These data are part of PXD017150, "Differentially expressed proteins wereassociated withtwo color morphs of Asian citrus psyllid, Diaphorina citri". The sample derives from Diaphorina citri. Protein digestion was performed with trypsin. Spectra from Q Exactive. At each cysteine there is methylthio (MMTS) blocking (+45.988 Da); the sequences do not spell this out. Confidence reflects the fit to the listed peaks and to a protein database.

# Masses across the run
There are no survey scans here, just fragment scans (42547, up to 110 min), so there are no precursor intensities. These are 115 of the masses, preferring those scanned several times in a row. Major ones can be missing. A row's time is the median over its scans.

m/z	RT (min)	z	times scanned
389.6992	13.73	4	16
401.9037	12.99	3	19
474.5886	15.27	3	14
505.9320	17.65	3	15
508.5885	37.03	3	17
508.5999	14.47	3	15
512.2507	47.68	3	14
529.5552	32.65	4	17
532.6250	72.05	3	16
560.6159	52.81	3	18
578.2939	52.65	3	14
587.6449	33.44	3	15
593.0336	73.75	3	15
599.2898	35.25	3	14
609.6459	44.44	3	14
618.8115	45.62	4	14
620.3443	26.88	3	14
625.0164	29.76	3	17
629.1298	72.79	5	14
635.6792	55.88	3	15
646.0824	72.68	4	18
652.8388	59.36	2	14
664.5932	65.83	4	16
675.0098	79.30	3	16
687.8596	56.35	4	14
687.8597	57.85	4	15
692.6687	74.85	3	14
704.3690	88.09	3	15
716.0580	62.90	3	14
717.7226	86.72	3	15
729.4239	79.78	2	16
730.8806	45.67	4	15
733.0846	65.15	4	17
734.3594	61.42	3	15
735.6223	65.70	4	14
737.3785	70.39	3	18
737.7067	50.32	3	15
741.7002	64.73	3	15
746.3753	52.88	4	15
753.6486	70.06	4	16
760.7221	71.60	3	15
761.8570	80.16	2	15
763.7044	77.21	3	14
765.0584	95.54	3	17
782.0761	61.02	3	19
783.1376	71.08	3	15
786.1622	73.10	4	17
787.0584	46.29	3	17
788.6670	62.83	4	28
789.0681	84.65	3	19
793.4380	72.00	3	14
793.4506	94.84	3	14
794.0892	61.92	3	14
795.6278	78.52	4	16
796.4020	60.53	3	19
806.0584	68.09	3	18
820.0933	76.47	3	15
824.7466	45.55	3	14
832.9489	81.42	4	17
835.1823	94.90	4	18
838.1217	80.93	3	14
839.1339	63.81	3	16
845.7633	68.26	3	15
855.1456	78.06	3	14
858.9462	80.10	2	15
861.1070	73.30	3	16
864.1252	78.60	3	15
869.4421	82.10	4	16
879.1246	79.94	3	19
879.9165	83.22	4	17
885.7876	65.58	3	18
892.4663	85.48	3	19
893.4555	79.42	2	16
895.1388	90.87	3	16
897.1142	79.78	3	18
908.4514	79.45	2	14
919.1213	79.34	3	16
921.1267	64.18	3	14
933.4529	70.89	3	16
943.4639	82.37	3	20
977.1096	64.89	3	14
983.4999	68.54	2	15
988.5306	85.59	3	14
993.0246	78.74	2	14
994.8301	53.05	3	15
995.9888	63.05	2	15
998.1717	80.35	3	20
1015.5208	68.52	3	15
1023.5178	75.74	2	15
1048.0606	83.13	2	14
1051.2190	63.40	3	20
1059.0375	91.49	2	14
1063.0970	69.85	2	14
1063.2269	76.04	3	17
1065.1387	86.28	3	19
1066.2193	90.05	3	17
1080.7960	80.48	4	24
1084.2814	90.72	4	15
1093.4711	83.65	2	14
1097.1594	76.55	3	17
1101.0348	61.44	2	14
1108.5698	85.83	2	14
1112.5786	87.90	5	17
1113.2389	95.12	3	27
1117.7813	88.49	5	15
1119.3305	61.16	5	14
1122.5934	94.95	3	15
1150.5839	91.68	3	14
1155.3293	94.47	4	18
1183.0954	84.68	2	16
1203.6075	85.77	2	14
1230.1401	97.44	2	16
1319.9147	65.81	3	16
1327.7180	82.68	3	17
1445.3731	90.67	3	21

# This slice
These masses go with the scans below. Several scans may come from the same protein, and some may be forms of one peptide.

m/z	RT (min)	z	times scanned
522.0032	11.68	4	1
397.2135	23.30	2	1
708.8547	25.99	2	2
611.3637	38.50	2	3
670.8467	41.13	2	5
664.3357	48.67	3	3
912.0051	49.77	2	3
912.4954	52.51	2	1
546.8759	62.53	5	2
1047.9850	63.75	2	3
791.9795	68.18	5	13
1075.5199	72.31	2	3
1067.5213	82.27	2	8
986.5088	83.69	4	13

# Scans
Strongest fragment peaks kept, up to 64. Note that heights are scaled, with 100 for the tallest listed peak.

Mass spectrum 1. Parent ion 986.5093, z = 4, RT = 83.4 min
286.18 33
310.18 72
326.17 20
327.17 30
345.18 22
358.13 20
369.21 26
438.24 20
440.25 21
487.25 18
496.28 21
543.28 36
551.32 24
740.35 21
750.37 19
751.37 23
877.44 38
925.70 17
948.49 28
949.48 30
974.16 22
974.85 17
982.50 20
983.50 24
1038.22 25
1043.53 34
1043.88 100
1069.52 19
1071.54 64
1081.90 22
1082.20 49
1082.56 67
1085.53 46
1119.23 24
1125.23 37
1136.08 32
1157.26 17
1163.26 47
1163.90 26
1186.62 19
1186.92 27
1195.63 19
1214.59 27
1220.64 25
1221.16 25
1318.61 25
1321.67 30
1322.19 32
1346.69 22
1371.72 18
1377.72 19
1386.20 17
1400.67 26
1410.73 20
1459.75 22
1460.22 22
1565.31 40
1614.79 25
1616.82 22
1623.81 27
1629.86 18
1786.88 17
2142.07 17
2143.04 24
Peptide call: IATTANQDPLFETTGLKPLFGIDVWEHAYYLQYK
Confidence: 0.99
Source protein: Superoxide dismutase (LOC103506397, A0A1S3CW15)
Matched peaks:
286.18 → b(3)
310.18 → y(2)
326.17 → int. DPL
345.18 → int. ATTA
358.13 → int. NQD
369.21 → b(4)-H2O
438.24 → y(3)
440.25 → b(5)-H2O
487.25 → int. PLFE
543.28 → y(8)^2+
551.32 → y(4)
750.37 → y(11)^2+
877.44 → y(6)
948.49 → y(7)
949.48 → y(7) isotope
1043.53 → y(26)^3+
1071.54 → y(17)^2+
1081.90 → y(27)^3+
1085.53 → y(8)
1214.59 → y(9)
1220.64 → y(20)^2+
1321.67 → y(22)^2+
1377.72 → y(23)-NH3^2+
1386.20 → y(23)^2+
1400.67 → y(10)
1459.75 → y(24)^2+
2142.07 → y(17)

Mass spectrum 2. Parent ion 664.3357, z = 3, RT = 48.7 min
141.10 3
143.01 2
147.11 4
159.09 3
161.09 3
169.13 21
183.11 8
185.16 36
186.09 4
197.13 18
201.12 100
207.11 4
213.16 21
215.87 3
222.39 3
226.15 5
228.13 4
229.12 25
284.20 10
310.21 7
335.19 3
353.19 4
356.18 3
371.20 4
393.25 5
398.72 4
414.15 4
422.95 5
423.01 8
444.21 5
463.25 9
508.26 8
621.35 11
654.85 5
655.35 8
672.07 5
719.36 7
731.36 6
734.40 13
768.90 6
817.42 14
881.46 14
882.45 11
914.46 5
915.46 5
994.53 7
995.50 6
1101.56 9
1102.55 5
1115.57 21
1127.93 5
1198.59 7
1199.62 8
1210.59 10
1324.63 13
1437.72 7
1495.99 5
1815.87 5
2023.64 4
Peptide call: DLEPVINSEIMELHHSK
Confidence: 0.99
Source protein: Superoxide dismutase (LOC103506397, A0A1S3CW15)
Matched peaks:
147.11 → y(1)
201.12 → a(2)
229.12 → b(2)
310.21 → int. PVI
371.20 → y(3)
444.21 → int. INSE
508.26 → y(4)
621.35 → y(5)
719.36 → y(12)^2+
768.90 → y(13)^2+
817.42 → y(14)^2+
994.53 → y(8)
1210.59 → y(10)
1324.63 → y(11)
1437.72 → y(12)

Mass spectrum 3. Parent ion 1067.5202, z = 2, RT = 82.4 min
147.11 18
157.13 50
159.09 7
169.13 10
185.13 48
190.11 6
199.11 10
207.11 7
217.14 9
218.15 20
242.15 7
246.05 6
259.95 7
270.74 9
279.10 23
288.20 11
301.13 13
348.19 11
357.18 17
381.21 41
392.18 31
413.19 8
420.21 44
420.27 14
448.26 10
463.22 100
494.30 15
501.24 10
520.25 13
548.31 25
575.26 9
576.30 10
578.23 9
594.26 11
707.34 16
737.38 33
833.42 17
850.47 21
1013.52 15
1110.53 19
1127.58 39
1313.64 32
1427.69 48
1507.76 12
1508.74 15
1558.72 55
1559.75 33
Peptide call: AIYDIMNWNYINELYAK
Confidence: 0.99
Source protein: Superoxide dismutase (LOC103506397, A0A1S3CW15)
Matched peaks:
147.11 → y(1)
157.13 → a(2)
159.09 → Imm-W
185.13 → b(2)
218.15 → y(2)
279.10 → int. YD
301.13 → int. NW
348.19 → b(3)
357.18 → int. INE
381.21 → y(3)
392.18 → int. IYD
463.22 → b(4)
494.30 → y(4)
548.31 → a(5)
576.30 → b(5)
578.23 → int. NWNY
707.34 → b(6)
737.38 → y(6)
850.47 → y(7)
1013.52 → y(8)
1127.58 → y(9)
1313.64 → y(10)
1427.69 → y(11)
1558.72 → y(12)

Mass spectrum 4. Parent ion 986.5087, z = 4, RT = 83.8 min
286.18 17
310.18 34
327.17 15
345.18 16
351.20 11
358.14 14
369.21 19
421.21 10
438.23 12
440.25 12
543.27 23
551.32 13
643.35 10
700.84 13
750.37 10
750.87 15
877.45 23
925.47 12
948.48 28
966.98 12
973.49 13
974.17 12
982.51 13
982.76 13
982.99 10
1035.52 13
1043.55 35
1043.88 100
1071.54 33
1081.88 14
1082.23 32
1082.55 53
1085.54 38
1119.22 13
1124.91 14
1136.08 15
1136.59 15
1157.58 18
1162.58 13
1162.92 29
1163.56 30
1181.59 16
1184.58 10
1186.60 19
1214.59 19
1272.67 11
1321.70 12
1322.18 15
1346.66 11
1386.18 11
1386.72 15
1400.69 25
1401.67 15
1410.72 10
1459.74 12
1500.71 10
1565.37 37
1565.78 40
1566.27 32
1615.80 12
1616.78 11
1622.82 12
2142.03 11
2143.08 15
The same precursor as scan 1 and at about the same time. The peaks in common include that scan's y(9), y(10), y(11)^2+, y(17)^2+, y(22)^2+, y(24)^2+, y(26)^3+ and y(27)^3+.
Peptide call: IATTANQDPLFETTGLKPLFGIDVWEHAYYLQYK
Confidence: 0.90
Source protein: Superoxide dismutase (LOC103506397, A0A1S3CW15)
Matched peaks:
286.18 → b(3)
310.18 → y(2)
345.18 → int. ATTA
358.14 → int. NQD
369.21 → b(4)-H2O
421.21 → y(3)-NH3
438.23 → y(3)
440.25 → b(5)-H2O
543.27 → y(8)^2+
551.32 → y(4)
643.35 → int. PLFGID
700.84 → y(10)^2+
750.37 → y(11)^2+
750.87 → y(11)^2+ isotope
877.45 → y(6)
948.48 → y(7)
973.49 → y(24)^3+
1043.55 → y(26)^3+
1043.88 → y(26)^3+ isotope
1071.54 → y(17)^2+
1081.88 → y(27)^3+
1082.23 → y(27)^3+ isotope
1085.54 → y(8)
1162.58 → y(29)^3+
1162.92 → y(29)^3+ isotope
1214.59 → y(9)
1321.70 → y(22)^2+
1400.69 → y(10)
1459.74 → y(24)^2+

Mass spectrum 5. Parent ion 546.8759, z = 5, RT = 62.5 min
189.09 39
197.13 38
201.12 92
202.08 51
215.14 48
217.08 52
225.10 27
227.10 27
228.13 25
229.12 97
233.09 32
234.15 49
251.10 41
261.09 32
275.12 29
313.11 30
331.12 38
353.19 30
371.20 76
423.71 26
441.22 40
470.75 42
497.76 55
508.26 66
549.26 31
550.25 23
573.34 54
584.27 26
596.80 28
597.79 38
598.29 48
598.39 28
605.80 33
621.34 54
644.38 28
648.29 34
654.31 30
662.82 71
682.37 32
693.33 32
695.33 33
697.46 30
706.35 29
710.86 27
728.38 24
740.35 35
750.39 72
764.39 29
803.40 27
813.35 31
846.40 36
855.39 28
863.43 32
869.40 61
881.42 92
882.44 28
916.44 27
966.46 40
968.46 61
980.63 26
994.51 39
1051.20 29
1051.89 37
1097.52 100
Relative to scan 2, the neutral mass is about 739.36 Da heavier. Shared peaks include that scan's y(3), y(4), y(5) and y(8). Moved by the same mass: scan 2's b(2) to 968.46 (b(8) here).
Peptide call: LDYGYKDLEPVINSEIMELHHSK
Confidence: 0.99
Source protein: Superoxide dismutase (LOC103506397, A0A1S3CW15)
Matched peaks:
189.09 → int. SE-CO
197.13 → int. PV
201.12 → a(2)
202.08 → int. NS
217.08 → int. SE
225.10 → int. HS
227.10 → int. EP
228.13 → int. IN
229.12 → b(2)
233.09 → int. ME-CO
234.15 → y(2)
261.09 → int. ME
275.12 → int. HH
313.11 → int. NSE-H2O
331.12 → int. NSE
353.19 → y(3)-H2O
371.20 → y(3)
441.22 → y(7)^2+
497.76 → y(8)^2+
508.26 → y(4)
549.26 → b(9)^2+
596.80 → y(10)-H2O^2+
597.79 → b(10)^2+
598.29 → b(10)^2+ isotope
605.80 → y(10)^2+
621.34 → y(5)
654.31 → y(11)-NH3^2+
662.82 → y(11)^2+
710.86 → y(12)-NH3^2+
740.35 → b(6)
750.39 → y(6)
855.39 → b(7)
863.43 → y(7)-H2O
881.42 → y(7)
968.46 → b(8)
994.51 → y(8)
1097.52 → b(9)

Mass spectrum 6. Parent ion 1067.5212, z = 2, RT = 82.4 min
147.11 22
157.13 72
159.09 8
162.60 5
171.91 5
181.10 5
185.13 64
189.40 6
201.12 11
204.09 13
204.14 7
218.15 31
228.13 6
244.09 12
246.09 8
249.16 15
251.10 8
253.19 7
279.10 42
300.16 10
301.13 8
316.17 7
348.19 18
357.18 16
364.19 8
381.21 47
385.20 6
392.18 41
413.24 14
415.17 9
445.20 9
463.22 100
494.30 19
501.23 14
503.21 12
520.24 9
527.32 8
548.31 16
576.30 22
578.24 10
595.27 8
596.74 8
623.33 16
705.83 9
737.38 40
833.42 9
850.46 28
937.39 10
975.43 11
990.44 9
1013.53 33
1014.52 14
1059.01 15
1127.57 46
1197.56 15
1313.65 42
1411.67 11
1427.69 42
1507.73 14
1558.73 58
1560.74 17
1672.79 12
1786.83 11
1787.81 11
Same precursor as scan 3 and at about the same time. Recurring here: scan 3's y(4), y(6), y(7), y(8), y(9), y(10), y(11) and y(12).
Peptide call: AIYDIMNWNYINELYAK
Confidence: 0.99
Source protein: Superoxide dismutase (LOC103506397, A0A1S3CW15)
Matched peaks:
147.11 → y(1)
157.13 → a(2)
159.09 → Imm-W
185.13 → b(2)
201.12 → y(2)-NH3
218.15 → y(2)
228.13 → int. IN
244.09 → int. NE
246.09 → int. MN
251.10 → int. YD-CO
279.10 → int. YD
301.13 → int. NW
348.19 → b(3)
357.18 → int. INE
364.19 → y(3)-NH3
381.21 → y(3)
392.18 → int. IYD
415.17 → int. NWN
445.20 → b(4)-H2O
463.22 → b(4)
494.30 → y(4)
548.31 → a(5)
576.30 → b(5)
623.33 → y(5)
705.83 → y(11)-NH3^2+
737.38 → y(6)
850.46 → y(7)
990.44 → b(8)-NH3
1013.53 → y(8)
1059.01 → precursor-NH3^2+
1127.57 → y(9)
1313.65 → y(10)
1427.69 → y(11)
1558.73 → y(12)
1786.83 → y(14)

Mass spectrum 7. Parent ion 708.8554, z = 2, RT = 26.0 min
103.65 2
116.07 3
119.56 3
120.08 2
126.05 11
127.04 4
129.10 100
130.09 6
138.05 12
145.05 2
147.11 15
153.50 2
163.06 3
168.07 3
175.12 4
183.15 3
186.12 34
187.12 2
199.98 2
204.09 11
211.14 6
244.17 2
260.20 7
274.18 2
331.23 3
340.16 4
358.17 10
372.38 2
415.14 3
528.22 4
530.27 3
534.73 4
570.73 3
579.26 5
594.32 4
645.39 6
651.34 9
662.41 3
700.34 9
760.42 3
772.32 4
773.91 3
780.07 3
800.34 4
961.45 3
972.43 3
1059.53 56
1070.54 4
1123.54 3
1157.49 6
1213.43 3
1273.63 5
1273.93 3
Peptide call: N(deam)GGKPSDDLSNAIK
Confidence: 0.99
Source protein: Superoxide dismutase (LOC103506397, A0A1S3CW15)
Matched peaks:
129.10 → y(1)-H2O
130.09 → y(1)-NH3
147.11 → y(1)
260.20 → y(2)
331.23 → y(3)
340.16 → b(4)-H2O
358.17 → b(4)
415.14 → int. PSDD
530.27 → y(10)^2+
534.73 → b(11)-H2O^2+
570.73 → b(12)-NH3^2+
579.26 → b(12)^2+
594.32 → y(11)^2+
645.39 → y(6)
651.34 → y(13)^2+
700.34 → precursor-NH3^2+
760.42 → y(7)
772.32 → b(8)
972.43 → b(10)
1059.53 → y(10)
1157.49 → b(12)

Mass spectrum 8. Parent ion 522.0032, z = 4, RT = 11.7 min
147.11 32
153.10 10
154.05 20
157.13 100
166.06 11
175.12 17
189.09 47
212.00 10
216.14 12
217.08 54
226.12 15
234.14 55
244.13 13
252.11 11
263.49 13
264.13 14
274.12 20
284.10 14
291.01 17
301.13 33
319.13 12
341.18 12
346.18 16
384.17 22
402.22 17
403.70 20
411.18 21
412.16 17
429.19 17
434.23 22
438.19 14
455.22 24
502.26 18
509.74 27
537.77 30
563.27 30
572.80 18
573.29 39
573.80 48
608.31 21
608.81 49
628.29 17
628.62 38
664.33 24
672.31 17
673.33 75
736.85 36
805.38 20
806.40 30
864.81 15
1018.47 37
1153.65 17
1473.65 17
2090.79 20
Peptide call: ALQYHPDKNPDDKEAESK
Confidence: 0.99
Source protein: J domain-containing protein (LOC103512654, A0A1S3D6T6)
Matched peaks:
147.11 → y(1)
157.13 → a(2)
216.14 → y(2)-H2O
234.14 → y(2)
341.18 → int. PDK
346.18 → y(6)^2+
403.70 → y(7)^2+
429.19 → int. QYH
434.23 → y(4)
455.22 → int. PDKN
509.74 → y(9)^2+
563.27 → y(5)
573.80 → b(10)-H2O^2+
736.85 → y(13)^2+
805.38 → y(14)^2+
806.40 → y(7)
1018.47 → y(9)

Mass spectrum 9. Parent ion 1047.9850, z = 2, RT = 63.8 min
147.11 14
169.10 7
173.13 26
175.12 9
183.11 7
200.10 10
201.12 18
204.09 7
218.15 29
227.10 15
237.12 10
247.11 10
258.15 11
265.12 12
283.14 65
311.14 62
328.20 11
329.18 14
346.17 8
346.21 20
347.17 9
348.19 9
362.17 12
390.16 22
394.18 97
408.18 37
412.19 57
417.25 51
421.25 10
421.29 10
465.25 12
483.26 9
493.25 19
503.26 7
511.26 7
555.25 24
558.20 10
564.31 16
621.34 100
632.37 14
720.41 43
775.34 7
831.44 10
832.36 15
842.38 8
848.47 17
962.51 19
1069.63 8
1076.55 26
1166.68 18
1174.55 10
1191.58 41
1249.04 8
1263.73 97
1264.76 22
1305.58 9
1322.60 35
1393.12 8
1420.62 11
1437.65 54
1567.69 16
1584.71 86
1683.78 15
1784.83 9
Peptide call: FYTVFDMDNNQVGFAQAK
Confidence: 0.99
Source protein: Lysosomal aspartic protease-like (LOC103508123, A0A3Q0IQP8)
Matched peaks:
147.11 → y(1)
200.10 → int. AQ
201.12 → y(2)-NH3
218.15 → y(2)
237.12 → int. YT-CO
247.11 → int. YT-H2O
265.12 → int. YT
283.14 → a(2)
311.14 → b(2)
328.20 → y(3)-H2O
329.18 → y(3)-NH3
346.21 → y(3)
347.17 → int. FAQ
348.19 → int. TVF
362.17 → int. VFD
394.18 → b(3)-H2O
412.19 → b(3)
417.25 → y(4)
483.26 → a(4)
493.25 → b(4)-H2O
511.26 → b(4)
564.31 → y(5)
621.34 → y(6)
720.41 → y(7)
831.44 → y(8)-NH3
848.47 → y(8)
962.51 → y(9)
1076.55 → y(10)
1174.55 → y(11)-NH3
1191.58 → y(11)
1305.58 → y(12)-NH3
1322.60 → y(12)
1420.62 → y(13)-NH3
1437.65 → y(13)
1567.69 → y(14)-NH3
1584.71 → y(14)
1683.78 → y(15)
1784.83 → y(16)

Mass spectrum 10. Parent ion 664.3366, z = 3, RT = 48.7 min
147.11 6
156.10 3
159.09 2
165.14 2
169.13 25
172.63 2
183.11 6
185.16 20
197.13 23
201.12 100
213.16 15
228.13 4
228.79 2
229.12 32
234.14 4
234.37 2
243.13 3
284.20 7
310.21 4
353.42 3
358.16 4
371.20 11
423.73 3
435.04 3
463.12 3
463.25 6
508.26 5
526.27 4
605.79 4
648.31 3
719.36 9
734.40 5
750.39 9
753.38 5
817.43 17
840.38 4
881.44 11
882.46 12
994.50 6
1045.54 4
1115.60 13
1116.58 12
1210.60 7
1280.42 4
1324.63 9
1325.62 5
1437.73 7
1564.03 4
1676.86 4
The same precursor as scan 2 and at about the same time. The peaks in common include scan 2's y(1), y(3), y(4), y(10), y(11), y(12), y(12)^2+ and y(14)^2+.
Peptide call: DLEPVINSEIMELHHSK
Confidence: 0.99
Source protein: Superoxide dismutase (LOC103506397, A0A1S3CW15)
Matched peaks:
147.11 → y(1)
169.13 → int. PV-CO
185.16 → int. VI-CO
197.13 → int. PV
201.12 → a(2)
213.16 → int. VI
228.13 → int. IN
229.12 → b(2)
234.14 → y(2)
243.13 → int. LE
310.21 → int. PVI
358.16 → b(3)
371.20 → y(3)
508.26 → y(4)
605.79 → y(10)^2+
719.36 → y(12)^2+
750.39 → y(6)
817.43 → y(14)^2+
881.44 → y(7)
994.50 → y(8)
1210.60 → y(10)
1324.63 → y(11)
1437.73 → y(12)

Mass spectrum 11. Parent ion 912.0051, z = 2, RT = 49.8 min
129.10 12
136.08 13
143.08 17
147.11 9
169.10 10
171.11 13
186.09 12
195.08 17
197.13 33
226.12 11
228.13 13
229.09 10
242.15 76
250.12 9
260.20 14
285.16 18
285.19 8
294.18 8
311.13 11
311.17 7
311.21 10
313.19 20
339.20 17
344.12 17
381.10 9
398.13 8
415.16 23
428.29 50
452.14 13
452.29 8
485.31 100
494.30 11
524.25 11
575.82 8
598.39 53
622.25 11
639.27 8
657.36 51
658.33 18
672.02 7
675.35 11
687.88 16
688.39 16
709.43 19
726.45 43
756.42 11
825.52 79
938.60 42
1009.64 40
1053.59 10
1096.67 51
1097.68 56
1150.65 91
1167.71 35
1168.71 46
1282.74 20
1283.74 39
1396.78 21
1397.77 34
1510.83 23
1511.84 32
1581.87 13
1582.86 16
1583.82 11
Peptide call: AAVANNDASAIVQLGPALK
Confidence: 0.99
Source protein: Superoxide dismutase (LOC103506397, A0A1S3CW15)
Matched peaks:
129.10 → y(1)-H2O
143.08 → b(2)
147.11 → y(1)
169.10 → int. PA
171.11 → int. AV
186.09 → int. AN
226.12 → int. GPA
228.13 → int. VQ
229.09 → int. NN
242.15 → b(3)
260.20 → y(2)
285.16 → int. VAN
285.19 → a(4)
313.19 → b(4)
339.20 → int. LGPA
344.12 → int. NND
415.16 → int. ANND
428.29 → y(4)
485.31 → y(5)
524.25 → b(6)-NH3
598.39 → y(6)
639.27 → b(7)-NH3
709.43 → y(7)-NH3
726.45 → y(7)
825.52 → y(8)
938.60 → y(9)
1009.64 → y(10)
1096.67 → y(11)
1097.68 → y(11) isotope
1167.71 → y(12)
1168.71 → y(12) isotope
1282.74 → y(13)
1396.78 → y(14)
1510.83 → y(15)
1511.84 → y(15) isotope
1581.87 → y(16)
1582.86 → y(16) isotope

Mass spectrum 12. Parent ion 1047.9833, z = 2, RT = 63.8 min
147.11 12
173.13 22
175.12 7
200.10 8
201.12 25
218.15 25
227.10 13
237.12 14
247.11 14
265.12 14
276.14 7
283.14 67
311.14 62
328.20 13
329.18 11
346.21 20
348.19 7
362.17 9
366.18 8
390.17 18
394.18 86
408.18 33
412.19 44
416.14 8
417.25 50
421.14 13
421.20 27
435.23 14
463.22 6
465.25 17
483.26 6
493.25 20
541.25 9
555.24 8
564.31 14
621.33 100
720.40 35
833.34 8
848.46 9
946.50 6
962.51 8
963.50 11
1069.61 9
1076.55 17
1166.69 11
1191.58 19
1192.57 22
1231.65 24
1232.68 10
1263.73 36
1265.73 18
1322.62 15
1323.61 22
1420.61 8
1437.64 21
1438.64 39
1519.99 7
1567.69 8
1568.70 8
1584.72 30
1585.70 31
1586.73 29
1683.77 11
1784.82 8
Same precursor as scan 9 and at about the same time. The peaks in common include that scan's y(9), y(10), y(11), y(12), y(13), y(14), y(15) and y(16).
Peptide call: FYTVFDMDNNQVGFAQAK
Confidence: 0.99
Source protein: Lysosomal aspartic protease-like (LOC103508123, A0A3Q0IQP8)
Matched peaks:
147.11 → y(1)
200.10 → int. AQ
201.12 → y(2)-NH3
218.15 → y(2)
237.12 → int. YT-CO
247.11 → int. YT-H2O
265.12 → int. YT
276.14 → int. GFA
283.14 → a(2)
311.14 → b(2)
328.20 → y(3)-H2O
329.18 → y(3)-NH3
346.21 → y(3)
348.19 → int. TVF
362.17 → int. VFD
394.18 → b(3)-H2O
412.19 → b(3)
417.25 → y(4)
463.22 → int. TVFD
493.25 → b(4)-H2O
564.31 → y(5)
621.33 → y(6)
720.40 → y(7)
848.46 → y(8)
962.51 → y(9)
1076.55 → y(10)
1191.58 → y(11)
1192.57 → y(11) isotope
1322.62 → y(12)
1323.61 → y(12) isotope
1420.61 → y(13)-NH3
1437.64 → y(13)
1567.69 → y(14)-NH3
1568.70 → y(14)-NH3 isotope
1584.72 → y(14)
1683.77 → y(15)
1784.82 → y(16)

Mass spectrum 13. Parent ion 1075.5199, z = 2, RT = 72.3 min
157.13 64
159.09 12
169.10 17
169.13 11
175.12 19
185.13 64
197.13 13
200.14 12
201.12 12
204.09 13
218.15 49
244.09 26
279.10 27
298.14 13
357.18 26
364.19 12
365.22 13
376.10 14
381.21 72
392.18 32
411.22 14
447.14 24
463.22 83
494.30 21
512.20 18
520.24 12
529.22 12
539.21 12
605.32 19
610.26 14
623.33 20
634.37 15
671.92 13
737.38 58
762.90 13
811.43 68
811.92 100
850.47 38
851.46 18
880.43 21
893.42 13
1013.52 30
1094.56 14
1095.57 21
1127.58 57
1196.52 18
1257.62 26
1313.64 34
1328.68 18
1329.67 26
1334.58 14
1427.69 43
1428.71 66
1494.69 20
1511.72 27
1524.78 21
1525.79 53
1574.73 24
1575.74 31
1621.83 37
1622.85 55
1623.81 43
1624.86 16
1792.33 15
Against scan 6, the neutral mass is about 16.00 Da heavier. The peaks in common include that scan's y(3), y(4), y(6), y(7), y(8), y(9), y(10) and y(11). Shifted by that mass: that scan's y(12) to 1574.73.
Peptide call: AIYDIM(ox)NWNYINELYAK
Confidence: 0.99
Source protein: Superoxide dismutase (LOC103506397, A0A1S3CW15)
Matched peaks:
157.13 → a(2)
159.09 → Imm-W
185.13 → b(2)
200.14 → y(2)-H2O
201.12 → y(2)-NH3
218.15 → y(2)
357.18 → int. INE
364.19 → y(3)-NH3
381.21 → y(3)
392.18 → int. IYD
463.22 → b(4)
494.30 → y(4)
605.32 → y(5)-H2O
737.38 → y(6)
850.47 → y(7)
1013.52 → y(8)
1127.58 → y(9)
1313.64 → y(10)
1427.69 → y(11)
1428.71 → y(11) isotope
1574.73 → y(12)
1575.74 → y(12) isotope
1623.81 → y(13)-CH4SO

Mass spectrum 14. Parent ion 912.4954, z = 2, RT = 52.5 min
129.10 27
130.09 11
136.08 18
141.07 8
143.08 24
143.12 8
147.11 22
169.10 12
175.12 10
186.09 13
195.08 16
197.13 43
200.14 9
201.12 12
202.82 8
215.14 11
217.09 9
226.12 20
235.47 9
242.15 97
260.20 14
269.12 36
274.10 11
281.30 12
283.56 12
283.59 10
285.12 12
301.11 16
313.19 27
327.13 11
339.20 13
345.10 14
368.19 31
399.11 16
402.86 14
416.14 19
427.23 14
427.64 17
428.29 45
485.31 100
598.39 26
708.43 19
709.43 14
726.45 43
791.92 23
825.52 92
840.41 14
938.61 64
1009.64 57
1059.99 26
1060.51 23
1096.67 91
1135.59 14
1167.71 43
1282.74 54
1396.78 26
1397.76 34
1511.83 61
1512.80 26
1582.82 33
Compared with scan 11, this peptide measures about 0.98 Da heavier. Shared peaks include that scan's y(6), y(7), y(8), y(9), y(10), y(11), y(12) and y(13). Shifted by that mass: scan 11's y(14) to 1397.76, y(15) to 1511.83.
Peptide call: AAVANN(deam)DASAIVQLGPALK
Confidence: 0.95
Source protein: Superoxide dismutase (LOC103506397, A0A1S3CW15)
Matched peaks:
129.10 → y(1)-H2O
130.09 → y(1)-NH3
143.08 → b(2)
147.11 → y(1)
169.10 → int. PA
186.09 → int. AN
226.12 → int. GPA
242.15 → b(3)
260.20 → y(2)
274.10 → int. DAS
301.11 → int. ANN(deam)
313.19 → b(4)
339.20 → int. LGPA
345.10 → int. NN(deam)D
416.14 → int. ANN(deam)D
427.23 → b(5)
428.29 → y(4)
485.31 → y(5)
598.39 → y(6)
709.43 → y(7)-NH3
726.45 → y(7)
791.92 → y(16)^2+
825.52 → y(8)
938.61 → y(9)
1009.64 → y(10)
1096.67 → y(11)
1167.71 → y(12)
1282.74 → y(13)
1397.76 → y(14)
1511.83 → y(15)

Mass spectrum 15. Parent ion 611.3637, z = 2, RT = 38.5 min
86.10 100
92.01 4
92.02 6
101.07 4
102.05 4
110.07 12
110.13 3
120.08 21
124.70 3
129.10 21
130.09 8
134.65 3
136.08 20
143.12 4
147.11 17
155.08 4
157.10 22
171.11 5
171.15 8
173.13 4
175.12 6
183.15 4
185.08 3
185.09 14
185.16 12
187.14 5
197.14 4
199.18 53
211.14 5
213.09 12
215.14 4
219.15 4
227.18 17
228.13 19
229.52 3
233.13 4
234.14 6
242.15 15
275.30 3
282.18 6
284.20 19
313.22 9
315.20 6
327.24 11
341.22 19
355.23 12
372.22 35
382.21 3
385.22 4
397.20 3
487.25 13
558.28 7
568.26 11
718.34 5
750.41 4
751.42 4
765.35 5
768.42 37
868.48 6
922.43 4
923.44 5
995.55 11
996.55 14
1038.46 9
Peptide call: LIGAVPLAN(deam)GPAK
Confidence: 0.99
Source protein: Lysosomal aspartic protease-like (LOC103508123, A0A3Q0IQP8)
Matched peaks:
86.10 → Imm-L/I
129.10 → y(1)-H2O
130.09 → y(1)-NH3
143.12 → int. IG-CO
147.11 → y(1)
155.08 → int. GP
171.11 → int. IG
183.15 → int. PL-CO
199.18 → a(2)
211.14 → int. PL
227.18 → b(2)
228.13 → int. GAV
242.15 → int. IGA
282.18 → int. PLA
284.20 → b(3)
315.20 → y(3)
327.24 → a(4)
341.22 → int. IGAV
355.23 → b(4)
372.22 → y(4)
487.25 → y(5)
558.28 → y(6)
768.42 → y(8)
995.55 → y(11)
996.55 → y(11) isotope

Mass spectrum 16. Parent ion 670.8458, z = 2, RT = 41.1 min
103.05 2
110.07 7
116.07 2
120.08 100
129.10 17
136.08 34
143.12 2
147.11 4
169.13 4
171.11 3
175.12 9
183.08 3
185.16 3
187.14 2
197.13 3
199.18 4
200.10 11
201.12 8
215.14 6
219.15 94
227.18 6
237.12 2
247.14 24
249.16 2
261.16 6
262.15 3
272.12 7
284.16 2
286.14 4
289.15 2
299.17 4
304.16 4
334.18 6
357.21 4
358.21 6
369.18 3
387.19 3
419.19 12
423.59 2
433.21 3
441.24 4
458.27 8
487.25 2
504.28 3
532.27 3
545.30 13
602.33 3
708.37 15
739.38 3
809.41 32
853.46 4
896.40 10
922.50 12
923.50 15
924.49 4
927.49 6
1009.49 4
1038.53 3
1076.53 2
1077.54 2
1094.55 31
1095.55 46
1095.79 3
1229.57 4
Peptide call: FVGDITYSPVSR
Confidence: 0.99
Source protein: Lysosomal aspartic protease-like (LOC103508123, A0A3Q0IQP8)
Matched peaks:
120.08 → Imm-F
136.08 → Imm-Y
169.13 → int. PV-CO
175.12 → y(1)
187.14 → int. IT-CO
197.13 → int. PV
215.14 → int. IT
219.15 → a(2)
247.14 → b(2)
262.15 → y(2)
272.12 → int. VGD
284.16 → int. SPV
286.14 → int. GDI
304.16 → b(3)
419.19 → b(4)
441.24 → y(4)-NH3
458.27 → y(4)
504.28 → a(5)
532.27 → b(5)
545.30 → y(5)
708.37 → y(6)
809.41 → y(7)
922.50 → y(8)
1076.53 → y(10)-H2O
1077.54 → y(10)-H2O isotope
1094.55 → y(10)

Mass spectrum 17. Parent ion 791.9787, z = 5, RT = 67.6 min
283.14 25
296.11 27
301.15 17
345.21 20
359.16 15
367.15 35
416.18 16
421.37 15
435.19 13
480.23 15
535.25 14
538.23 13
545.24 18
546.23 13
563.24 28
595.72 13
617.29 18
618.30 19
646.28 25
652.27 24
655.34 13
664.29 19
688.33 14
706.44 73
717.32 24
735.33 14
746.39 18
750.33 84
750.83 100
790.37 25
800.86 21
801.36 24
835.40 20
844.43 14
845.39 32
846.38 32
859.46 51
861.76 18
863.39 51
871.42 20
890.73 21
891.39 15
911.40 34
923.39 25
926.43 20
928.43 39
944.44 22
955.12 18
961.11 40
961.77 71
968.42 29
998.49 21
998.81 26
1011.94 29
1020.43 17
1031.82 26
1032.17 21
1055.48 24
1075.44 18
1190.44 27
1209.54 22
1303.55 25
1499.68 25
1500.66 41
Peptide call: unknown

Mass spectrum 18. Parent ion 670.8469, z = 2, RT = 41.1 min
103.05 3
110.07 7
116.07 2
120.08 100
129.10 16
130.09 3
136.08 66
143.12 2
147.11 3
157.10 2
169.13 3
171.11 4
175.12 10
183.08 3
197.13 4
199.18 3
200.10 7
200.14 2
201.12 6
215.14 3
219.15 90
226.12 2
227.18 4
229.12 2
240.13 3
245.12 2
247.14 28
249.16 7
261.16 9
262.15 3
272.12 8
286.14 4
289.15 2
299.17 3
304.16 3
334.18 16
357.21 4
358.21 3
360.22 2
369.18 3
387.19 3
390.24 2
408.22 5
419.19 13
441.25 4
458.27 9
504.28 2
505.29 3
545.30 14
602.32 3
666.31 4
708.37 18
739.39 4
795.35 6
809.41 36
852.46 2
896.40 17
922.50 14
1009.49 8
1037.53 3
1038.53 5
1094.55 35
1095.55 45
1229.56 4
The same precursor as scan 16 and at about the same time. Recurring here: that scan's y(1), y(2), y(4), y(5), y(6), y(7), y(8) and y(10).
Peptide call: FVGDITYSPVSR
Confidence: 0.99
Source protein: Lysosomal aspartic protease-like (LOC103508123, A0A3Q0IQP8)
Matched peaks:
120.08 → Imm-F
129.10 → int. VG-CO
136.08 → Imm-Y
157.10 → int. VG
169.13 → int. PV-CO
175.12 → y(1)
197.13 → int. PV
201.12 → int. DI-CO
215.14 → int. IT
219.15 → a(2)
229.12 → int. DI
245.12 → y(2)-NH3
247.14 → b(2)
262.15 → y(2)
272.12 → int. VGD
286.14 → int. GDI
304.16 → b(3)
387.19 → int. GDIT
419.19 → b(4)
441.25 → y(4)-NH3
458.27 → y(4)
545.30 → y(5)
708.37 → y(6)
809.41 → y(7)
922.50 → y(8)
1037.53 → y(9)
1094.55 → y(10)
1095.55 → y(10) isotope

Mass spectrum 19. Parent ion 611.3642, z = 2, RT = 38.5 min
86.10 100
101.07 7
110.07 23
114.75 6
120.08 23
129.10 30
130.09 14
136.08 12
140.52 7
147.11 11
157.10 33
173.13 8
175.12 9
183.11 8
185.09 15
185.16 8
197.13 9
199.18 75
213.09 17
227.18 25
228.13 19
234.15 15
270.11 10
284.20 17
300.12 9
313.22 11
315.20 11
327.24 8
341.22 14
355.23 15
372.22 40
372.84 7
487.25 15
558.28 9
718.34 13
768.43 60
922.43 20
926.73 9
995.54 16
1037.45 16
Same precursor as scan 15 and at about the same time. Shared peaks include that scan's b(4), y(1), y(3), y(4), y(5), y(6), y(8) and y(11).
Peptide call: LIGAVPLAN(deam)GPAK
Confidence: 0.99
Source protein: Lysosomal aspartic protease-like (LOC103508123, A0A3Q0IQP8)
Matched peaks:
86.10 → Imm-L/I
129.10 → y(1)-H2O
130.09 → y(1)-NH3
147.11 → y(1)
197.13 → int. VP
199.18 → a(2)
227.18 → b(2)
228.13 → int. GAV
270.11 → int. N(deam)GP
284.20 → b(3)
315.20 → y(3)
327.24 → a(4)
341.22 → int. IGAV
355.23 → b(4)
372.22 → y(4)
487.25 → y(5)
558.28 → y(6)
768.43 → y(8)
995.54 → y(11)

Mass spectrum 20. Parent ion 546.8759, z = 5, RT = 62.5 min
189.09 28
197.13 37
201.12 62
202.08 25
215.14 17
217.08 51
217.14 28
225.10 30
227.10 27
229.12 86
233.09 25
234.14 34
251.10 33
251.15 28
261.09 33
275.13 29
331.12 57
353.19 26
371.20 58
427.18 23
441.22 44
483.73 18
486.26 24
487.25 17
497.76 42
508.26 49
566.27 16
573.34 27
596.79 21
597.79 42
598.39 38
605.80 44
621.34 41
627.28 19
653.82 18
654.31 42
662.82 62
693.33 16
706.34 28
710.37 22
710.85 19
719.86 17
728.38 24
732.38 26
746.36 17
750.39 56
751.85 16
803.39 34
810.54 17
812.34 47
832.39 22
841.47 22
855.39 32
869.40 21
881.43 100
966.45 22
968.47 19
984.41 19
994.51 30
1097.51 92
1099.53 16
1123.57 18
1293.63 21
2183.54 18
The same precursor as scan 5 and at about the same time. Shared peaks include that scan's y(5), y(6), y(7), y(7)^2+, y(8), y(8)^2+, y(10)^2+ and y(11)^2+.
Peptide call: LDYGYKDLEPVINSEIMELHHSK
Confidence: 0.99
Source protein: Superoxide dismutase (LOC103506397, A0A1S3CW15)
Matched peaks:
189.09 → int. SE-CO
197.13 → int. PV
201.12 → a(2)
202.08 → int. NS
217.08 → int. SE
225.10 → int. HS
227.10 → int. EP
229.12 → b(2)
233.09 → int. ME-CO
234.14 → y(2)
251.15 → int. LH
261.09 → int. ME
275.13 → int. HH
331.12 → int. NSE
353.19 → y(3)-H2O
371.20 → y(3)
441.22 → y(7)^2+
486.26 → int. KDLE
497.76 → y(8)^2+
508.26 → y(4)
596.79 → y(10)-H2O^2+
597.79 → b(10)^2+
605.80 → y(10)^2+
621.34 → y(5)
653.82 → y(11)-H2O^2+
654.31 → y(11)-NH3^2+
662.82 → y(11)^2+
710.85 → y(12)-NH3^2+
732.38 → y(6)-H2O
750.39 → y(6)
855.39 → b(7)
881.43 → y(7)
968.47 → b(8)
994.51 → y(8)
1097.51 → b(9)
1123.57 → y(9)
1293.63 → b(11)

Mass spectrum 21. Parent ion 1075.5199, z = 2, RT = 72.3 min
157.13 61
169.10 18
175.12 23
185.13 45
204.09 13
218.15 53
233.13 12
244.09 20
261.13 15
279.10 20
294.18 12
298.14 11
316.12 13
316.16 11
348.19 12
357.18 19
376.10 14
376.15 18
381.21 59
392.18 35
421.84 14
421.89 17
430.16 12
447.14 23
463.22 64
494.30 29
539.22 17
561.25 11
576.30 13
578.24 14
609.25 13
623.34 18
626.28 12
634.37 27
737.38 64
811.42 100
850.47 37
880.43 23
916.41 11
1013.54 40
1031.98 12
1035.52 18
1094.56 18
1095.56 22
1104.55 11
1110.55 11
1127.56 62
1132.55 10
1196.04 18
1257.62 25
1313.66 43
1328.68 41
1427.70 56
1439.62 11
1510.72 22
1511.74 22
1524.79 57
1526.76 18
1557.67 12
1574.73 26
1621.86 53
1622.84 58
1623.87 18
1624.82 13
The same precursor as scan 13 and at about the same time. Shared peaks include scan 13's y(4), y(6), y(7), y(8), y(9), y(10), y(11) and y(12).
Peptide call: AIYDIM(ox)NWNYINELYAK
Confidence: 0.99
Source protein: Superoxide dismutase (LOC103506397, A0A1S3CW15)
Matched peaks:
157.13 → a(2)
185.13 → b(2)
218.15 → y(2)
244.09 → int. NE
261.13 → int. IM(ox)
279.10 → int. YD
348.19 → b(3)
357.18 → int. INE
376.15 → int. DIM(ox)
381.21 → y(3)
392.18 → int. IYD
463.22 → b(4)
494.30 → y(4)
539.22 → int. YDIM(ox)
561.25 → int. IM(ox)NW
576.30 → b(5)
623.34 → y(5)
737.38 → y(6)
850.47 → y(7)
1013.54 → y(8)
1110.55 → y(9)-NH3
1127.56 → y(9)
1313.66 → y(10)
1427.70 → y(11)
1574.73 → y(12)

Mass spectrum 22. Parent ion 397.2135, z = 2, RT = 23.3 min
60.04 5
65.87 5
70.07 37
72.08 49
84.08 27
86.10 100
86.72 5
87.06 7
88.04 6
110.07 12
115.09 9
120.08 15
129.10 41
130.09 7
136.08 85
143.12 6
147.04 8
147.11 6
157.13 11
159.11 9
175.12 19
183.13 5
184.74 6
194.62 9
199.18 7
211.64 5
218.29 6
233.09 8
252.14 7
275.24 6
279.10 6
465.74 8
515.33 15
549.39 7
Peptide call: unassigned

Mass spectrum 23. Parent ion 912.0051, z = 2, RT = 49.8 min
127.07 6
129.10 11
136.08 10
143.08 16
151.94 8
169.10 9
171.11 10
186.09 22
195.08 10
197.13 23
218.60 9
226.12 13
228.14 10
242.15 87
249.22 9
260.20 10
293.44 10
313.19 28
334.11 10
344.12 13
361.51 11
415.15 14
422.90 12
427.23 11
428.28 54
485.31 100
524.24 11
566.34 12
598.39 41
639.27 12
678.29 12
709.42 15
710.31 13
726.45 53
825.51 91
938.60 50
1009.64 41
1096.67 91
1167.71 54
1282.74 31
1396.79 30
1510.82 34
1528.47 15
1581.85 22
Same precursor as scan 11 and at about the same time. Shared peaks include that scan's y(9), y(10), y(11), y(12), y(13), y(14), y(15) and y(16).
Peptide call: AAVANNDASAIVQLGPALK
Confidence: 0.99
Source protein: Superoxide dismutase (LOC103506397, A0A1S3CW15)
Matched peaks:
129.10 → y(1)-H2O
143.08 → b(2)
169.10 → int. PA
171.11 → int. AV
186.09 → int. AN
226.12 → int. GPA
242.15 → b(3)
260.20 → y(2)
313.19 → b(4)
344.12 → int. NND
415.15 → int. ANND
427.23 → b(5)
428.28 → y(4)
485.31 → y(5)
524.24 → b(6)-NH3
598.39 → y(6)
639.27 → b(7)-NH3
709.42 → y(7)-NH3
710.31 → b(8)-NH3
726.45 → y(7)
825.51 → y(8)
938.60 → y(9)
1009.64 → y(10)
1096.67 → y(11)
1167.71 → y(12)
1282.74 → y(13)
1396.79 → y(14)
1510.82 → y(15)
1581.85 → y(16)

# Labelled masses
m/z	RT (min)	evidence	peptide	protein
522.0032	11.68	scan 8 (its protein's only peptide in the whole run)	ALQYHPDKNPDDKEAESK	J domain-containing protein (A0A1S3D6T6) (rests on one peptide)
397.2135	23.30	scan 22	no label	-
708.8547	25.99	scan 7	N(deam)GGKPSDDLSNAIK	Superoxide dismutase (A0A1S3CW15)
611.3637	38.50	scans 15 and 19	LIGAVPLAN(deam)GPAK	Lysosomal aspartic protease-like (A0A3Q0IQP8)
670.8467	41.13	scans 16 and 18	FVGDITYSPVSR	Lysosomal aspartic protease-like (A0A3Q0IQP8)
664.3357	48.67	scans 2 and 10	DLEPVINSEIMELHHSK	Superoxide dismutase (A0A1S3CW15)
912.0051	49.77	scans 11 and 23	AAVANNDASAIVQLGPALK	Superoxide dismutase (A0A1S3CW15)
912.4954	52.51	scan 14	AAVANN(deam)DASAIVQLGPALK	Superoxide dismutase (A0A1S3CW15)
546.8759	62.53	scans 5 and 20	LDYGYKDLEPVINSEIMELHHSK	Superoxide dismutase (A0A1S3CW15)
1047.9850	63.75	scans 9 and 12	FYTVFDMDNNQVGFAQAK	Lysosomal aspartic protease-like (A0A3Q0IQP8)
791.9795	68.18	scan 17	no label	-
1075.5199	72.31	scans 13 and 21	AIYDIM(ox)NWNYINELYAK	Superoxide dismutase (A0A1S3CW15)
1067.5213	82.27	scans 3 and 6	AIYDIMNWNYINELYAK	Superoxide dismutase (A0A1S3CW15)
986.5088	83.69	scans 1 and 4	IATTANQDPLFETTGLKPLFGIDVWEHAYYLQYK	Superoxide dismutase (A0A1S3CW15)

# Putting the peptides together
- Scans 1, 2, 3, 4, 5, 6, 7, 10, 11, 13, 14, 20, 21 and 23: 6 peptides of Superoxide dismutase (LOC103506397, A0A1S3CW15). These scans cover residues 33-55, 73-91, 110-123, 162-195 and 204-220 of its 224 residues.
- Scans 9, 12, 15, 16, 18 and 19: 3 peptides of Lysosomal aspartic protease-like (LOC103508123, A0A3Q0IQP8). These scans cover residues 37-48, 94-106 and 173-190 of its 191 residues.